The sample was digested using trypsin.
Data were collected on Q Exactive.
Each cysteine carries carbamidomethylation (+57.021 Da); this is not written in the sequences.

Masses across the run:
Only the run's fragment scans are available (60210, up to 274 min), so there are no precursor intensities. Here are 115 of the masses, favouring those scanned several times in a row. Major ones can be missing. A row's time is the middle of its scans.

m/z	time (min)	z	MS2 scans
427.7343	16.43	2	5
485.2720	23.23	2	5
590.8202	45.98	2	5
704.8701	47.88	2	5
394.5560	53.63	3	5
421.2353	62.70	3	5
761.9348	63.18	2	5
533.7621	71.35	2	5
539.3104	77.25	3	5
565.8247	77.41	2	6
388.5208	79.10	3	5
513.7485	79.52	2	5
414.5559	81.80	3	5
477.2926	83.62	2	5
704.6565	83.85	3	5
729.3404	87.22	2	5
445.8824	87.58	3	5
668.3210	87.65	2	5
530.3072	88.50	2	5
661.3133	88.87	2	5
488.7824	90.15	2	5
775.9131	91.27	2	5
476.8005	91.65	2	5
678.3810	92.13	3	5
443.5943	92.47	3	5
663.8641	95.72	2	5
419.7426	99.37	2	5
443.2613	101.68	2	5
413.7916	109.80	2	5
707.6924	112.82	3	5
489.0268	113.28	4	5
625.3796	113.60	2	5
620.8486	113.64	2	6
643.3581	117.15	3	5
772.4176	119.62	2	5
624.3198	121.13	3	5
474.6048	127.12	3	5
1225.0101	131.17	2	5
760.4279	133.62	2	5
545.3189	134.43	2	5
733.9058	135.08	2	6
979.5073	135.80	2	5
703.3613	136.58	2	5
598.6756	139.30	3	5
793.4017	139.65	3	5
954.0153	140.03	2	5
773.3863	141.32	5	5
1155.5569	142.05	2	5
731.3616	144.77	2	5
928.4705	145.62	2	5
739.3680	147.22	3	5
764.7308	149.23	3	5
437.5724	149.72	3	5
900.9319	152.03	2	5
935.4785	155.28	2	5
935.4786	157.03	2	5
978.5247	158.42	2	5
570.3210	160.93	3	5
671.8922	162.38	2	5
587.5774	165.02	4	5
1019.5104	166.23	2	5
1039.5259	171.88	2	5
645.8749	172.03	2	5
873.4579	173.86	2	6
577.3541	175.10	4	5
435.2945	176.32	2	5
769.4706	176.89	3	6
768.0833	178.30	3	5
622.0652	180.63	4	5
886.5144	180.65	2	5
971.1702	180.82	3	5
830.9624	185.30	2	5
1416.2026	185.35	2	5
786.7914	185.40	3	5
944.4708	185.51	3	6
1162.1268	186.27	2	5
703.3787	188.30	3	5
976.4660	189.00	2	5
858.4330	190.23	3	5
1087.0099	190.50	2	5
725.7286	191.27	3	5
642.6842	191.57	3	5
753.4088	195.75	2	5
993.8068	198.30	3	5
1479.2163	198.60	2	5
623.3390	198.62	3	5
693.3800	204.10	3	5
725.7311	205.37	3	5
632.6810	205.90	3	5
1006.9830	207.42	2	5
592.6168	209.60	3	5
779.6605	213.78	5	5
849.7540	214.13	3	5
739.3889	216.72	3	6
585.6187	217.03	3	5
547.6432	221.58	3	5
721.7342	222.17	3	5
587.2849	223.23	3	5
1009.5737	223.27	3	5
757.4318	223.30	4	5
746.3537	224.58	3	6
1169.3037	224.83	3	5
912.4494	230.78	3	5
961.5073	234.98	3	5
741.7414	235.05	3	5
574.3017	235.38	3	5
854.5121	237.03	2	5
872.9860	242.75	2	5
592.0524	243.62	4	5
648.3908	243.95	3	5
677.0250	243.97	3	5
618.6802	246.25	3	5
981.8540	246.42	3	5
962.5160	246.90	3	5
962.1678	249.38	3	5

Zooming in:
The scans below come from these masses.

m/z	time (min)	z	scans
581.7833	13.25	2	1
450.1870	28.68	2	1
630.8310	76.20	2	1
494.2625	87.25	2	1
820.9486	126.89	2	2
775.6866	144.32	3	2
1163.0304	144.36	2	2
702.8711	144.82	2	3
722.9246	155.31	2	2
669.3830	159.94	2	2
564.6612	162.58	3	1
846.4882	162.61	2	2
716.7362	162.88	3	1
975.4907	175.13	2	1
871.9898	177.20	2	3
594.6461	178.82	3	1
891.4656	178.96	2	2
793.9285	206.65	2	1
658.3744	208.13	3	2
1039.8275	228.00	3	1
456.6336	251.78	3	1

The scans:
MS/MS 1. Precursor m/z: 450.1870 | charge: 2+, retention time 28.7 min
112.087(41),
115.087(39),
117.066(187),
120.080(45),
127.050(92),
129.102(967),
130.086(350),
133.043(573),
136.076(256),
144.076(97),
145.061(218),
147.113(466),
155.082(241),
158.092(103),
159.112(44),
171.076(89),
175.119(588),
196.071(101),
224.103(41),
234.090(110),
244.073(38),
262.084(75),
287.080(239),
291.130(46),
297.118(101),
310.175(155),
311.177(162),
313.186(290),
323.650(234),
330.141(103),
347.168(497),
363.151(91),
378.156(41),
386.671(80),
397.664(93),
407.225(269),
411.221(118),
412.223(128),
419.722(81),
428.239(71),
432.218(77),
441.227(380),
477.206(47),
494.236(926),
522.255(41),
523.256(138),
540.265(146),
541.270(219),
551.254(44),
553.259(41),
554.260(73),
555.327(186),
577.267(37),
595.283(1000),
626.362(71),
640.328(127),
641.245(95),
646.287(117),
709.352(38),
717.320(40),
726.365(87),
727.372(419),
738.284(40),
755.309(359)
Top hit: GSCTFGDR
Estimated probability: 0.99
What each peak is:
y5: 595.283
y4: 494.236
y1: 175.119
immonium C(cam): 133.043
y3: 347.168
y6: 755.309
b3-18: 287.080
b2: 145.061
a2: 117.066
y1-17: 158.092
y3-17: 330.141
b2-18: 127.050
y4-17: 477.206
immonium F: 120.080
immonium R-17: 112.087
y6^2: 378.156
y6-17: 738.284
y5-18: 577.267

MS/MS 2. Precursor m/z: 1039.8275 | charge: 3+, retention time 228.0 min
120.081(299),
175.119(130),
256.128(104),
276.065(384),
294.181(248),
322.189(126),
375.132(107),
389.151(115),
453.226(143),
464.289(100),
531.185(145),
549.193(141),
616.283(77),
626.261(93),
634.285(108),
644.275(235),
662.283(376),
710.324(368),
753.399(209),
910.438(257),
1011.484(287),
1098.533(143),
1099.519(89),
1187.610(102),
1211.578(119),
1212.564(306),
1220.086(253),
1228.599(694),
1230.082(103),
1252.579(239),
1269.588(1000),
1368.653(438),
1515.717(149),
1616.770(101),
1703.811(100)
Top hit: SSVCDIPPVGLSMASTFVGNSTSIQEMFR
Estimated probability: 0.99
What each peak is:
y11: 1269.588
y23^2: 1228.599
y12: 1368.653
int CD: 276.065
b6: 662.283
y5: 710.324
y10: 1212.564
immonium F: 120.081
y8: 1011.484
y7: 910.438
y23-17^2: 1220.086
int PPV: 294.181
y11-17: 1252.579
b6-18: 644.275
y13: 1515.717
b5-18: 531.185
y9: 1098.533
y3: 453.226
b5: 549.193
y1: 175.119
y2: 322.189
int CDI: 389.151
a6: 634.285
int VCD: 375.132
b3-18: 256.128
y14: 1616.770
int PPVGL: 464.289
y15: 1703.811

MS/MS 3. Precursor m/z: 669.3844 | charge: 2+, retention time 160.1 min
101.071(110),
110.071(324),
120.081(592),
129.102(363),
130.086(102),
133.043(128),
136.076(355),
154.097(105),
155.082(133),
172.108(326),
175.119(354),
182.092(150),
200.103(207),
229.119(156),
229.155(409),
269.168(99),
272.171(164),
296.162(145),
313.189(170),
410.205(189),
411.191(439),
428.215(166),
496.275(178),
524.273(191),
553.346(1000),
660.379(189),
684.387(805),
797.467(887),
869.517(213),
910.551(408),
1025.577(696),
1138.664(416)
Top hit: QALDILMPALPR
Estimated probability: 0.99
What each peak is:
y5: 553.346
y7: 797.467
y6: 684.387
y9: 1025.577
b4-17: 411.191
y10: 1138.664
y8: 910.551
y1: 175.119
a2: 172.108
b2: 200.103
b5-17: 524.273
b4-18: 410.205
precursor-18^2: 660.379
b3: 313.189
b4: 428.215
y2: 272.171
int LD: 229.119
b2-18: 182.092
b3-17: 296.162
a1: 101.071

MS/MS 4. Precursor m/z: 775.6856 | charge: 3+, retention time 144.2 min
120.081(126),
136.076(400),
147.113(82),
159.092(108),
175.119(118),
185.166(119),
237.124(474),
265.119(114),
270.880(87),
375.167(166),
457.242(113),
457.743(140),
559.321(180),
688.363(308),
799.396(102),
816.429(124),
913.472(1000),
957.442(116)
Top hit: TYGYCFIEYNTPQEAELAR
Estimated probability: 0.90
What each peak is:
y8: 913.472
a2: 237.124
immonium Y: 136.076
y6: 688.363
y5: 559.321
immonium F: 120.081
y7: 816.429
y1: 175.119
b2: 265.119
y8^2: 457.242
y7-17: 799.396

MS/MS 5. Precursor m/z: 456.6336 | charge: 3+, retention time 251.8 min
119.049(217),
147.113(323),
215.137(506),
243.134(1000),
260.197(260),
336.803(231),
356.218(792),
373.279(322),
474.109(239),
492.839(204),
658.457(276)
Top hit: IELLQLATLLLK
Estimated probability: 0.99
What each peak is:
b2: 243.134
b3: 356.218
a2: 215.137
y1: 147.113
y3: 373.279
y2: 260.197

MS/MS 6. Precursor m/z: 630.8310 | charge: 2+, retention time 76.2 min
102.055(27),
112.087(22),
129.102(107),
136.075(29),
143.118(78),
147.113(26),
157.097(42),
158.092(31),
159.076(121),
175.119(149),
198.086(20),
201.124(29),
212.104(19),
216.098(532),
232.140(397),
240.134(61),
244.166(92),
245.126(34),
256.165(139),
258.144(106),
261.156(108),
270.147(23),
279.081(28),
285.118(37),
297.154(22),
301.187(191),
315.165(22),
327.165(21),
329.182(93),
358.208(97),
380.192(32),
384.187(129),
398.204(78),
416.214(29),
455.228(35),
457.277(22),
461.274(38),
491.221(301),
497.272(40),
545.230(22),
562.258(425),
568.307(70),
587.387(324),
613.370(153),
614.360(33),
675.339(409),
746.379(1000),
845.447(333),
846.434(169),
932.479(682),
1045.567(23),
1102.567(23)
Top hit: TGGLSVALAGSDGR
Estimated probability: 0.99
What each peak is:
y8: 746.379
y10: 932.479
b3: 216.098
y6: 562.258
y7: 675.339
y2: 232.140
y9: 845.447
y5: 491.221
a4: 301.187
y1: 175.119
int ALA: 256.165
b2: 159.076
int GLS: 258.144
b4: 329.182
b5-18: 398.204
b7-18: 568.307
int GLS-18: 240.134
b6-18: 497.272
y1-17: 158.092
b5: 416.214
int LS: 201.124
y11: 1045.567
int GGLS: 315.165
immonium R-17: 112.087
y6-17: 545.230
b3-18: 198.086

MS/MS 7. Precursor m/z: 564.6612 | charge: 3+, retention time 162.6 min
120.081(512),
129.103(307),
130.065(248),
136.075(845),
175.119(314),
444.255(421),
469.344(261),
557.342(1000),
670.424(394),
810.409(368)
Top hit: LEQGDGPIVLILAPTR
Estimated probability: 0.90
What each peak is:
y5: 557.342
y4: 444.255
y6: 670.424
b8: 810.409
y1: 175.119

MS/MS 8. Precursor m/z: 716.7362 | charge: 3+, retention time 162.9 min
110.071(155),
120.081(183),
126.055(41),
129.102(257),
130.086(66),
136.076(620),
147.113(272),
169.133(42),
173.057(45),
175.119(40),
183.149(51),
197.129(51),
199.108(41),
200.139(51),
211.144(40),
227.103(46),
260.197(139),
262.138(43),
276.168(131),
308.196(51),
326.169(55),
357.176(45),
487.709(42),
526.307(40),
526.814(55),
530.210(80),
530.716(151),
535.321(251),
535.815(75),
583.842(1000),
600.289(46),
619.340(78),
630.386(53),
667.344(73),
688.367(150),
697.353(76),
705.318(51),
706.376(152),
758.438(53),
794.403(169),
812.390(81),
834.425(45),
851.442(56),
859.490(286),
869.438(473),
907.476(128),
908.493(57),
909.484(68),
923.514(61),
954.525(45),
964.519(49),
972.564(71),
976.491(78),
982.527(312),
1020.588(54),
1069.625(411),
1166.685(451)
Top hit: KFETLSYLPPLTQEQLLK
Estimated probability: 0.99
What each peak is:
y10^2: 583.842
immonium Y: 136.076
b7: 869.438
y10: 1166.685
y9: 1069.625
b8: 982.527
y7: 859.490
y1: 147.113
y1-18: 129.102
y9^2: 535.321
immonium F: 120.081
b6: 706.376
b6-18: 688.367
y2: 260.197
b2: 276.168
b5: 619.340
int PLTQEQ: 697.353
y8: 972.564
y1-17: 130.086
b7-18: 851.442
y5: 630.386
y6: 758.438
int LP-28: 183.149
int LPP: 308.196
b8-18: 964.519
a8: 954.525
y9-18^2: 526.307
int LP: 211.144

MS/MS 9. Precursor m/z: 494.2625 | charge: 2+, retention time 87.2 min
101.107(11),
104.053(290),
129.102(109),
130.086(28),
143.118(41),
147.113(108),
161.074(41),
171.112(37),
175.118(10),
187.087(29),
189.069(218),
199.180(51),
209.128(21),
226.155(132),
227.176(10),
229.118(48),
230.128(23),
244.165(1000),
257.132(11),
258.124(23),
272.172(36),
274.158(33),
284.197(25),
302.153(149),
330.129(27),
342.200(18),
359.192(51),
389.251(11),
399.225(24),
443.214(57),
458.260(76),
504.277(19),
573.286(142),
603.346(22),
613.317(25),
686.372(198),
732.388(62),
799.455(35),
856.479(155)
Top hit: MGIIDVDPK
Estimated probability: 0.99
What each peak is:
y2: 244.165
immonium M: 104.053
b2: 189.069
y6: 686.372
y8: 856.479
b3: 302.153
y5: 573.286
y2-18: 226.155
y1-18: 129.102
y1: 147.113
y4: 458.260
int IDVD: 443.214
int II-28: 199.180
y3: 359.192
int ID: 229.118
int GI-28: 143.118
a2: 161.074
int GI: 171.112
y7: 799.455
a3: 274.158
y1-17: 130.086
int DVD: 330.129
int GII: 284.197
int GIID: 399.225
int IID: 342.200
immonium K: 101.107
int II: 227.176

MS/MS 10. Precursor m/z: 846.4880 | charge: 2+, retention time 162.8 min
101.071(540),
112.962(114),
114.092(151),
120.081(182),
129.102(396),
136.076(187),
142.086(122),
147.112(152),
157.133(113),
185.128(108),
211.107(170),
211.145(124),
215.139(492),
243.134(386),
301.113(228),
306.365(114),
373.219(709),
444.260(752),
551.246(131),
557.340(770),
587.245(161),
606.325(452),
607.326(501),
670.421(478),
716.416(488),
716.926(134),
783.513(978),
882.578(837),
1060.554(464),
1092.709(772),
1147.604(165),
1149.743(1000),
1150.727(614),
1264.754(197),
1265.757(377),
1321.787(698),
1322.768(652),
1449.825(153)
Same neutral mass as scan 7, in a different charge state and at about the same time. Shared peaks include that scan's y4, y5 and y6.
Top hit: LEQGDGPIVLILAPTR
Estimated probability: 0.99
What each peak is:
y11: 1149.743
y7: 783.513
y8: 882.578
y10: 1092.709
y5: 557.340
y4: 444.260
y3: 373.219
y13: 1321.787
immonium Q: 101.071
a2: 215.139
y14-18^2: 716.416
y6: 670.421
b2: 243.134
int QGD: 301.113
y12: 1264.754
y14: 1449.825
int PI: 211.145
int LA-28: 157.133
int LA: 185.128

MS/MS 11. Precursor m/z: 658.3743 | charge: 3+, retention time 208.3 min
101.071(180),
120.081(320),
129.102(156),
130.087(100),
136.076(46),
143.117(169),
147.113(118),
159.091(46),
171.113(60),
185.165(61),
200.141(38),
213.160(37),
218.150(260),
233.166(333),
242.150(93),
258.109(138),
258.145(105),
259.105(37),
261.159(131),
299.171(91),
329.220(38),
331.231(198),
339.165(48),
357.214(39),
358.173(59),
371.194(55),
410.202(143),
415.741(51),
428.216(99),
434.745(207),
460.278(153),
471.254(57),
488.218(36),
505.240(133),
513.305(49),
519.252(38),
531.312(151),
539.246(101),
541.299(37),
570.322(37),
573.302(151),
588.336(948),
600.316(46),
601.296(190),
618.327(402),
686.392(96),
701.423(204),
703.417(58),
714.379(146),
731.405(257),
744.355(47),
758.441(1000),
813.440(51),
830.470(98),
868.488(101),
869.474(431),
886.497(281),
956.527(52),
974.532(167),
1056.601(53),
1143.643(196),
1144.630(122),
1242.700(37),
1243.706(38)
Top hit: LFASNVLVSGLNGLGAEIAK
Estimated probability: 0.85
Competing matches: something unlisted, probability 0.15
What each peak is:
y8: 758.441
y6: 588.336
a2: 233.166
immonium F: 120.081
y2: 218.150
y7: 701.423
y3: 331.231
int GL-28: 143.117
y1-18: 129.102
y4: 460.278
y5: 531.312
int GAE: 258.109
b2: 261.159
y1: 147.113
int SGL: 258.145
y1-17: 130.087
int LGA: 242.150
int GLGA: 299.171
int VL-28: 185.165
int GL: 171.113
int LGAE: 371.194
y5-18: 513.305
int LVSG: 357.214
y2-18: 200.141
int VL: 213.160
y6-18: 570.322

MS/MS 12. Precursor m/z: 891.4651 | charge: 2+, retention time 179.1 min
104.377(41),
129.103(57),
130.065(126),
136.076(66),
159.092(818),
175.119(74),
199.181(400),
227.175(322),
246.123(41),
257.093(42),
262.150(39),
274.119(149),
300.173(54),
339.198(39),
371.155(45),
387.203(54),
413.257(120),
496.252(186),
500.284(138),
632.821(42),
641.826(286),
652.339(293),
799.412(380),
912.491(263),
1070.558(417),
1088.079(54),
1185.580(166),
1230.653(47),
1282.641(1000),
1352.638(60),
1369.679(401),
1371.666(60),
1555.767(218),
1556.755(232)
Top hit: IIWSPDGTLFGVAYSR
Estimated probability: 0.99
What each peak is:
y12: 1282.641
immonium W: 159.092
y10: 1070.558
y13: 1369.679
a2: 199.181
y7: 799.412
b2: 227.175
y6: 652.339
y12^2: 641.826
y8: 912.491
y14: 1555.767
y4: 496.252
y11: 1185.580
int WS: 274.119
b4: 500.284
b3: 413.257
y1: 175.119
immonium Y: 136.076
y13-17: 1352.638
int IWS: 387.203
int IW: 300.173
int PDGT: 371.155
y12-18^2: 632.821
int WS-28: 246.123
y2: 262.150

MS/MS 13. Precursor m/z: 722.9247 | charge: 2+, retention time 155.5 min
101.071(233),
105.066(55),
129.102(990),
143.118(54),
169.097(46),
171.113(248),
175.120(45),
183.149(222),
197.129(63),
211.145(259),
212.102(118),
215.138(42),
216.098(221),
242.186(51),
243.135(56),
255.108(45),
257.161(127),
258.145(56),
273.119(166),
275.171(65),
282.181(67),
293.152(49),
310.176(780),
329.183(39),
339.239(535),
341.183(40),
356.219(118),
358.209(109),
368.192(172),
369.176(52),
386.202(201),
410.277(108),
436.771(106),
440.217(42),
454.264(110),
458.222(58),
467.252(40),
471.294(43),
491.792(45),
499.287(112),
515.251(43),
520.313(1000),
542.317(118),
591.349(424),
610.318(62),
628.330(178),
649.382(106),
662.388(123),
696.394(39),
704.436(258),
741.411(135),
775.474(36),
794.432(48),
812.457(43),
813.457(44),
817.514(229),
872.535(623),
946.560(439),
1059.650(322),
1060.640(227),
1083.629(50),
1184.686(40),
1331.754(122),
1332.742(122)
Top hit: unknown

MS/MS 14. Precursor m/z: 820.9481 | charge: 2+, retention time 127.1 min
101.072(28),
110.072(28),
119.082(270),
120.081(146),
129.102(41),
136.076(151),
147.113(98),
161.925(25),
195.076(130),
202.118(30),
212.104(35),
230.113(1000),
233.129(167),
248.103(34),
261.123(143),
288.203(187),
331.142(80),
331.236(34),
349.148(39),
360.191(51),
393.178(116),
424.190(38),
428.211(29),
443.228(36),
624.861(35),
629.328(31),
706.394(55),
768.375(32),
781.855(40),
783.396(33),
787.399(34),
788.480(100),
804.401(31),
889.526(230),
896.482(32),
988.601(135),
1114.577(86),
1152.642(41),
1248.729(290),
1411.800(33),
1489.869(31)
Top hit: TQYPYVTGSSIIALK
Estimated probability: 0.99
What each peak is:
b2: 230.113
y12: 1248.729
y9: 889.526
int YP-28: 233.129
immonium Y: 136.076
int YP: 261.123
y10: 988.601
b3: 393.178
y8: 788.480
y1: 147.113
y13^2: 706.394
int PYV: 360.191
y1-18: 129.102
y12^2: 624.861
b2-18: 212.104
y3: 331.236
y13: 1411.800
a2: 202.118
immonium Q: 101.072

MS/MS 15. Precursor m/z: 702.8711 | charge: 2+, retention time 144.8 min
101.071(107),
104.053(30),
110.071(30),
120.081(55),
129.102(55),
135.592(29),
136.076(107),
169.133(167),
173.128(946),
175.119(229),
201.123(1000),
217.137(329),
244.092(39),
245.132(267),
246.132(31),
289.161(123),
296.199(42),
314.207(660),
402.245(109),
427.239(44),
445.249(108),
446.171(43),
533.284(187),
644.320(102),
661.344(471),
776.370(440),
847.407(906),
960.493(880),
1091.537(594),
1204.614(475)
Top hit: TVLMLADQMINR
Estimated probability: 0.99
What each peak is:
b2: 201.123
a2: 173.128
y7: 847.407
y8: 960.493
b3: 314.207
y9: 1091.537
y10: 1204.614
y5: 661.344
y6: 776.370
int LM-28: 217.137
int LM: 245.132
y1: 175.119
y4: 533.284
y2: 289.161
y3: 402.245
b4: 445.249
immonium Q: 101.071
y5-17: 644.320
b4-18: 427.239
int ADQM: 446.171
b3-18: 296.199
int DQ: 244.092
immonium M: 104.053

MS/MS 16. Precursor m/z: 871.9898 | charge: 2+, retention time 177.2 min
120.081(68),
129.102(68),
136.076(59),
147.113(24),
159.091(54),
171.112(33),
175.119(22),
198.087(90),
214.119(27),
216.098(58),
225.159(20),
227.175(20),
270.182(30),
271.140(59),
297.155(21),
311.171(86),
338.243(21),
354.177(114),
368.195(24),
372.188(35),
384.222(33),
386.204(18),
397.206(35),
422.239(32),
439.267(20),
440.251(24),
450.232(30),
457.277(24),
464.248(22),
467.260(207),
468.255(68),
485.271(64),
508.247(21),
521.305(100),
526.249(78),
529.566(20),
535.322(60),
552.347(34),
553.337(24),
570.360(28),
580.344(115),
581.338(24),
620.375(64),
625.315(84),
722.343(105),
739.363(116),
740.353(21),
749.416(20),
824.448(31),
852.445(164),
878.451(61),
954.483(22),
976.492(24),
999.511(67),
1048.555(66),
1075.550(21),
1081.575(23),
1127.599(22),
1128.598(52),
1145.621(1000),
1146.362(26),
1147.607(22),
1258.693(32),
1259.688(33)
Top hit: IGVNTIPGIEEVNIFK
Estimated probability: 0.99
What each peak is:
y10: 1145.621
b5-18: 467.260
b6-18: 580.344
y4: 521.305
int NT-18: 198.087
int PGIEEV: 625.315
int PGIEE: 526.249
immonium F: 120.081
y1-18: 129.102
y9: 1048.555
y5: 620.375
b5: 485.271
y7: 878.451
int GVN: 271.140
int NT: 216.098
y10-17: 1128.598
int GVNT: 372.188
int PGIE: 397.206
y11 13C: 1259.688
b2: 171.112
b4: 384.222
y11: 1258.693
b3: 270.182
int VN: 214.119
y1: 147.113
a5: 457.277
b6-17: 581.338
y10-18: 1127.599
y6: 749.416

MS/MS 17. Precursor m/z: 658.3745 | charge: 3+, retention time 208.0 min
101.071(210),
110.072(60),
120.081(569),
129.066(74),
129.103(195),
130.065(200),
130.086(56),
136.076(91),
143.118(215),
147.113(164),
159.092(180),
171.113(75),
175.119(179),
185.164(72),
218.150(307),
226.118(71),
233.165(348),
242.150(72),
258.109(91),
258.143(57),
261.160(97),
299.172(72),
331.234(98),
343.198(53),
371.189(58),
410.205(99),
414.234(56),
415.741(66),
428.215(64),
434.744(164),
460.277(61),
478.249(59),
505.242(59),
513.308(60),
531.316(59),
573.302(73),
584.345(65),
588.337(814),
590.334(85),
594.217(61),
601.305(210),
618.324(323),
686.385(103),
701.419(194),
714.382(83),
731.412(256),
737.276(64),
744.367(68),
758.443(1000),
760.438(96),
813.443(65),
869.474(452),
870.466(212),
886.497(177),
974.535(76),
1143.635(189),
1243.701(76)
The same precursor as scan 11 and at about the same time. The peaks in common include that scan's y1, y2, y3, y4, y5, y6, y7 and y8.
Top hit: LFASNVLVSGLNGLGAEIAK
Estimated probability: 0.85
Competing matches: something unlisted, probability 0.15
What each peak is:
y8: 758.443
y6: 588.337
immonium F: 120.081
a2: 233.165
y2: 218.150
int GL-28: 143.118
int GA-28: 101.071
y1-18: 129.103
y7: 701.419
y1: 147.113
y3: 331.234
b2: 261.160
int GAE: 258.109
int GL: 171.113
int GA: 129.066
int LGA: 242.150
int GLGA: 299.172
y4: 460.277
y5-18: 513.308
y5: 531.316
int SGL: 258.143
y1-17: 130.086
int SNVL: 414.234

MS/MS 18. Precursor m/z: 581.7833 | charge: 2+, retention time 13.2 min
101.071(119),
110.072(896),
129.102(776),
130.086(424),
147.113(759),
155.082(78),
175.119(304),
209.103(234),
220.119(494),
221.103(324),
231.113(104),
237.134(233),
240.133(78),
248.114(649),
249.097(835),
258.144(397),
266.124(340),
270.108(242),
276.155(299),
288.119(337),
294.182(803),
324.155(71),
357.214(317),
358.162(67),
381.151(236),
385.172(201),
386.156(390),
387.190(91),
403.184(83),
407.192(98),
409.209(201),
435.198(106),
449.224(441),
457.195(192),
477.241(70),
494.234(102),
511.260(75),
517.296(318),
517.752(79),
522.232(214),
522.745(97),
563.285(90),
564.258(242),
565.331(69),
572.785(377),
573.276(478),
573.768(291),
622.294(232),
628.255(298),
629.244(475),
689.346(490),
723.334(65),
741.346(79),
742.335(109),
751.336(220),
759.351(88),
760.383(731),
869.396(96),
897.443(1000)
Top hit: QHHAGDLQEK
Estimated probability: 0.99
What each peak is:
y8: 897.443
immonium H: 110.072
b2-17: 249.097
y1-18: 129.102
y1: 147.113
y7: 760.383
b2-18: 248.114
y6: 689.346
b6-17: 629.244
y8^2: 449.224
y1-17: 130.086
y2-18: 258.144
b3-17: 386.156
b2: 266.124
y4: 517.296
y2: 276.155
b6-18: 628.255
int HAGD: 381.151
int HA: 209.103
b3-18: 385.172
b4-17: 457.195
a1: 101.071
b8-18: 869.396
y3-17: 387.190
b7: 759.351
b3: 403.184
b7-18: 741.346
y9^2: 517.752

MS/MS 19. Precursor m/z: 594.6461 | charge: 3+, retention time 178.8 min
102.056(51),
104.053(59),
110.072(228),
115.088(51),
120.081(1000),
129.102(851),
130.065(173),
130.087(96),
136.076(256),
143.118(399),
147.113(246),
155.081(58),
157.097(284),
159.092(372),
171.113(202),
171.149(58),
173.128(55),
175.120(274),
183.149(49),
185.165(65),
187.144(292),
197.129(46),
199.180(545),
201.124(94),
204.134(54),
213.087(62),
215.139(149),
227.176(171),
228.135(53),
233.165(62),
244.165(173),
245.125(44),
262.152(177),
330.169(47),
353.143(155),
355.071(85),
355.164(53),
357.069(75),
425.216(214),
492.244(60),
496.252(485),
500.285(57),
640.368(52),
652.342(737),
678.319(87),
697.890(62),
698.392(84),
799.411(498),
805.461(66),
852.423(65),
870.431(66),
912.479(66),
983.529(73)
The same neutral mass as scan 12, in a different charge state and at about the same time. Recurring here: that scan's b2, b4, y1, y2, y4, y6 and y7.
Top hit: IIWSPDGTLFGVAYSR
Estimated probability: 0.99
What each peak is:
immonium F: 120.081
int GV-28: 129.102
y6: 652.342
a2: 199.180
y7: 799.411
y4: 496.252
int VA-28: 143.118
immonium W: 159.092
int TL-28: 187.144
int GV: 157.097
y1: 175.120
immonium Y: 136.076
y3: 425.216
int VA: 171.113
y2: 262.152
b2: 227.176
int TL: 215.139
b9: 983.529
b8: 870.431
b8-18: 852.423
int PD: 213.087
b4: 500.285
int GVA: 228.135
int TL-18: 197.129
y2-17: 245.125

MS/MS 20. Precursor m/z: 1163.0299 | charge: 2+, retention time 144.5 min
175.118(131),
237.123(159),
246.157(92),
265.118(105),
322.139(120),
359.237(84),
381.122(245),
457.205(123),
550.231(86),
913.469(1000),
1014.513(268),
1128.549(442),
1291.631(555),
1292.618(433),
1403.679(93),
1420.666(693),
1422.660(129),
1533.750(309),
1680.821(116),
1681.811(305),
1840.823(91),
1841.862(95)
Same neutral mass as scan 4, at another charge and at about the same time. Shared peaks include scan 4's b2, y1 and y8.
Top hit: TYGYCFIEYNTPQEAELAR
Estimated probability: 0.99
What each peak is:
y8: 913.469
y12: 1420.666
y11: 1291.631
y10: 1128.549
y13: 1533.750
y9: 1014.513
int GYC: 381.122
a2: 237.123
y1: 175.118
b3: 322.139
y14: 1680.821
b2: 265.118
y2: 246.157
y15: 1840.823
int CFIE: 550.231
y3: 359.237

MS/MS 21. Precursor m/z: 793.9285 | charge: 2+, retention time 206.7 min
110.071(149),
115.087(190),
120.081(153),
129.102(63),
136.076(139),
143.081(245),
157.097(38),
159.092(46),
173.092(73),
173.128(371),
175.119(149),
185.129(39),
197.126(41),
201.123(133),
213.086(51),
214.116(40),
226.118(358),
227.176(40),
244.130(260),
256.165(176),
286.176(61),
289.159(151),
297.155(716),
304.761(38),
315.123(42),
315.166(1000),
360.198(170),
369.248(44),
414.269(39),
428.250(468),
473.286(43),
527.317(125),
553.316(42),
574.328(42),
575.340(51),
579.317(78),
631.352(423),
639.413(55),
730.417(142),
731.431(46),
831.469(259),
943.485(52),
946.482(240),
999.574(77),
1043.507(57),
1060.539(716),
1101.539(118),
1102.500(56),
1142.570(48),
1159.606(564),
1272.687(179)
Top hit: (carb)-VTALVNDTVGTLAGGR
Estimated probability: 0.90
What each peak is:
b3: 315.166
b3-18: 297.155
y11: 1060.539
y12: 1159.606
b4: 428.250
y7: 631.352
int TV-28: 173.128
b2-18: 226.118
b2: 244.130
y9: 831.469
b1: 143.081
a1: 115.087
y13: 1272.687
y4: 360.198
y3: 289.159
y1: 175.119
y8: 730.417
int TV: 201.123
b5: 527.317
int TA: 173.092
int VG-28: 129.102
int TAL: 286.176
y11-17: 1043.507
y12-17: 1142.570
y5: 473.286
y6: 574.328
int VN: 214.116
int AL: 185.129
int VG: 157.097

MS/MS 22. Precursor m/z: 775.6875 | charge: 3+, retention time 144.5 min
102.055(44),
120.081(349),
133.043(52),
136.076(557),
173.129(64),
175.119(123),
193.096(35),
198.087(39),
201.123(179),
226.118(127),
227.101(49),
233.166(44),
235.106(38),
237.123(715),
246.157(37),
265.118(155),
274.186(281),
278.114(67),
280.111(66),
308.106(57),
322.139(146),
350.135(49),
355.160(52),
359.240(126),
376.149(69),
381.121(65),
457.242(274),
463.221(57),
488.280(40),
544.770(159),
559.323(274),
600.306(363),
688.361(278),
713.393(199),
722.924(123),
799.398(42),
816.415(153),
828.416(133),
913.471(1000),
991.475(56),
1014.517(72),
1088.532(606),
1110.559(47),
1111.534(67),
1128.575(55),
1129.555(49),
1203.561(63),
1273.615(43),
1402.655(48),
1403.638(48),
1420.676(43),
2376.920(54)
The same neutral mass as scan 20, in a different charge state and at about the same time. The peaks in common include that scan's b2, b3, y1, y2, y3, y8, y9 and y12.
Top hit: TYGYCFIEYNTPQEAELAR
Estimated probability: 0.99
What each peak is:
y8: 913.471
a2: 237.123
immonium Y: 136.076
immonium F: 120.081
y6: 688.361
y5: 559.323
y8^2: 457.242
b2: 265.118
y7: 816.415
b3: 322.139
int PQ: 226.118
y3: 359.240
y1: 175.119
y9: 1014.517
int YN: 278.114
y10-17: 1111.534
int CF-28: 280.111
int GYC: 381.121
int CF: 308.106
y10: 1128.575
immonium C(cam): 133.043
int PQE: 355.160
y12-18: 1402.655
y12-17: 1403.638
y10-18: 1110.559
immonium E: 102.055
y11-18: 1273.615
y12: 1420.676
y7-17: 799.398
y4: 488.280
y2: 246.157

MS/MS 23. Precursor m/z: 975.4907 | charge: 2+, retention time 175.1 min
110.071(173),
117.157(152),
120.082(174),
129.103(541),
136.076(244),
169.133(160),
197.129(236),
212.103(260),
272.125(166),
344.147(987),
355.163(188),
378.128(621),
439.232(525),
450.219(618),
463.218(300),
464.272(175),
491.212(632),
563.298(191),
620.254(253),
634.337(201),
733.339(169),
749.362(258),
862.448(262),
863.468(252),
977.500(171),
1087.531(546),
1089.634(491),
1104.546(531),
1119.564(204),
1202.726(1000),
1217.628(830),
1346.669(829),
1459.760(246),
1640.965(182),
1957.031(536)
Top hit: IDDFLELQNLDALSSEK
Estimated probability: 0.99
What each peak is:
b3: 344.147
y11: 1217.628
y12: 1346.669
b4: 491.212
int DDF: 378.128
y4: 450.219
y10-17: 1087.531
y1-18: 129.103
y10: 1104.546
a4: 463.218
y8: 862.448
y7: 749.362
y13: 1459.760
y6: 634.337
y5: 563.298
immonium F: 120.082
b6: 733.339

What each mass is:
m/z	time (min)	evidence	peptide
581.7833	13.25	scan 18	QHHAGDLQEK
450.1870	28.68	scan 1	GSCTFGDR
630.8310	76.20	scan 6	TGGLSVALAGSDGR
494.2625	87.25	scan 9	MGIIDVDPK
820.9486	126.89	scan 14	TQYPYVTGSSIIALK
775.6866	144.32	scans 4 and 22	TYGYCFIEYNTPQEAELAR
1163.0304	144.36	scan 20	TYGYCFIEYNTPQEAELAR
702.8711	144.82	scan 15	TVLMLADQMINR
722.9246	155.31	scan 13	no label
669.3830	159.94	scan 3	QALDILMPALPR
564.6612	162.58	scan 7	LEQGDGPIVLILAPTR
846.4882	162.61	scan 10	LEQGDGPIVLILAPTR
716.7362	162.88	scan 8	KFETLSYLPPLTQEQLLK
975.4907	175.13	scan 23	IDDFLELQNLDALSSEK
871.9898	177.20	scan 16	IGVNTIPGIEEVNIFK
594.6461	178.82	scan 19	IIWSPDGTLFGVAYSR
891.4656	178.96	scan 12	IIWSPDGTLFGVAYSR
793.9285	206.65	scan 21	(carb)-VTALVNDTVGTLAGGR
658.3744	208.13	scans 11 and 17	LFASNVLVSGLNGLGAEIAK
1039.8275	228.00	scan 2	SSVCDIPPVGLSMASTFVGNSTSIQEMFR
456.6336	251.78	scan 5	IELLQLATLLLK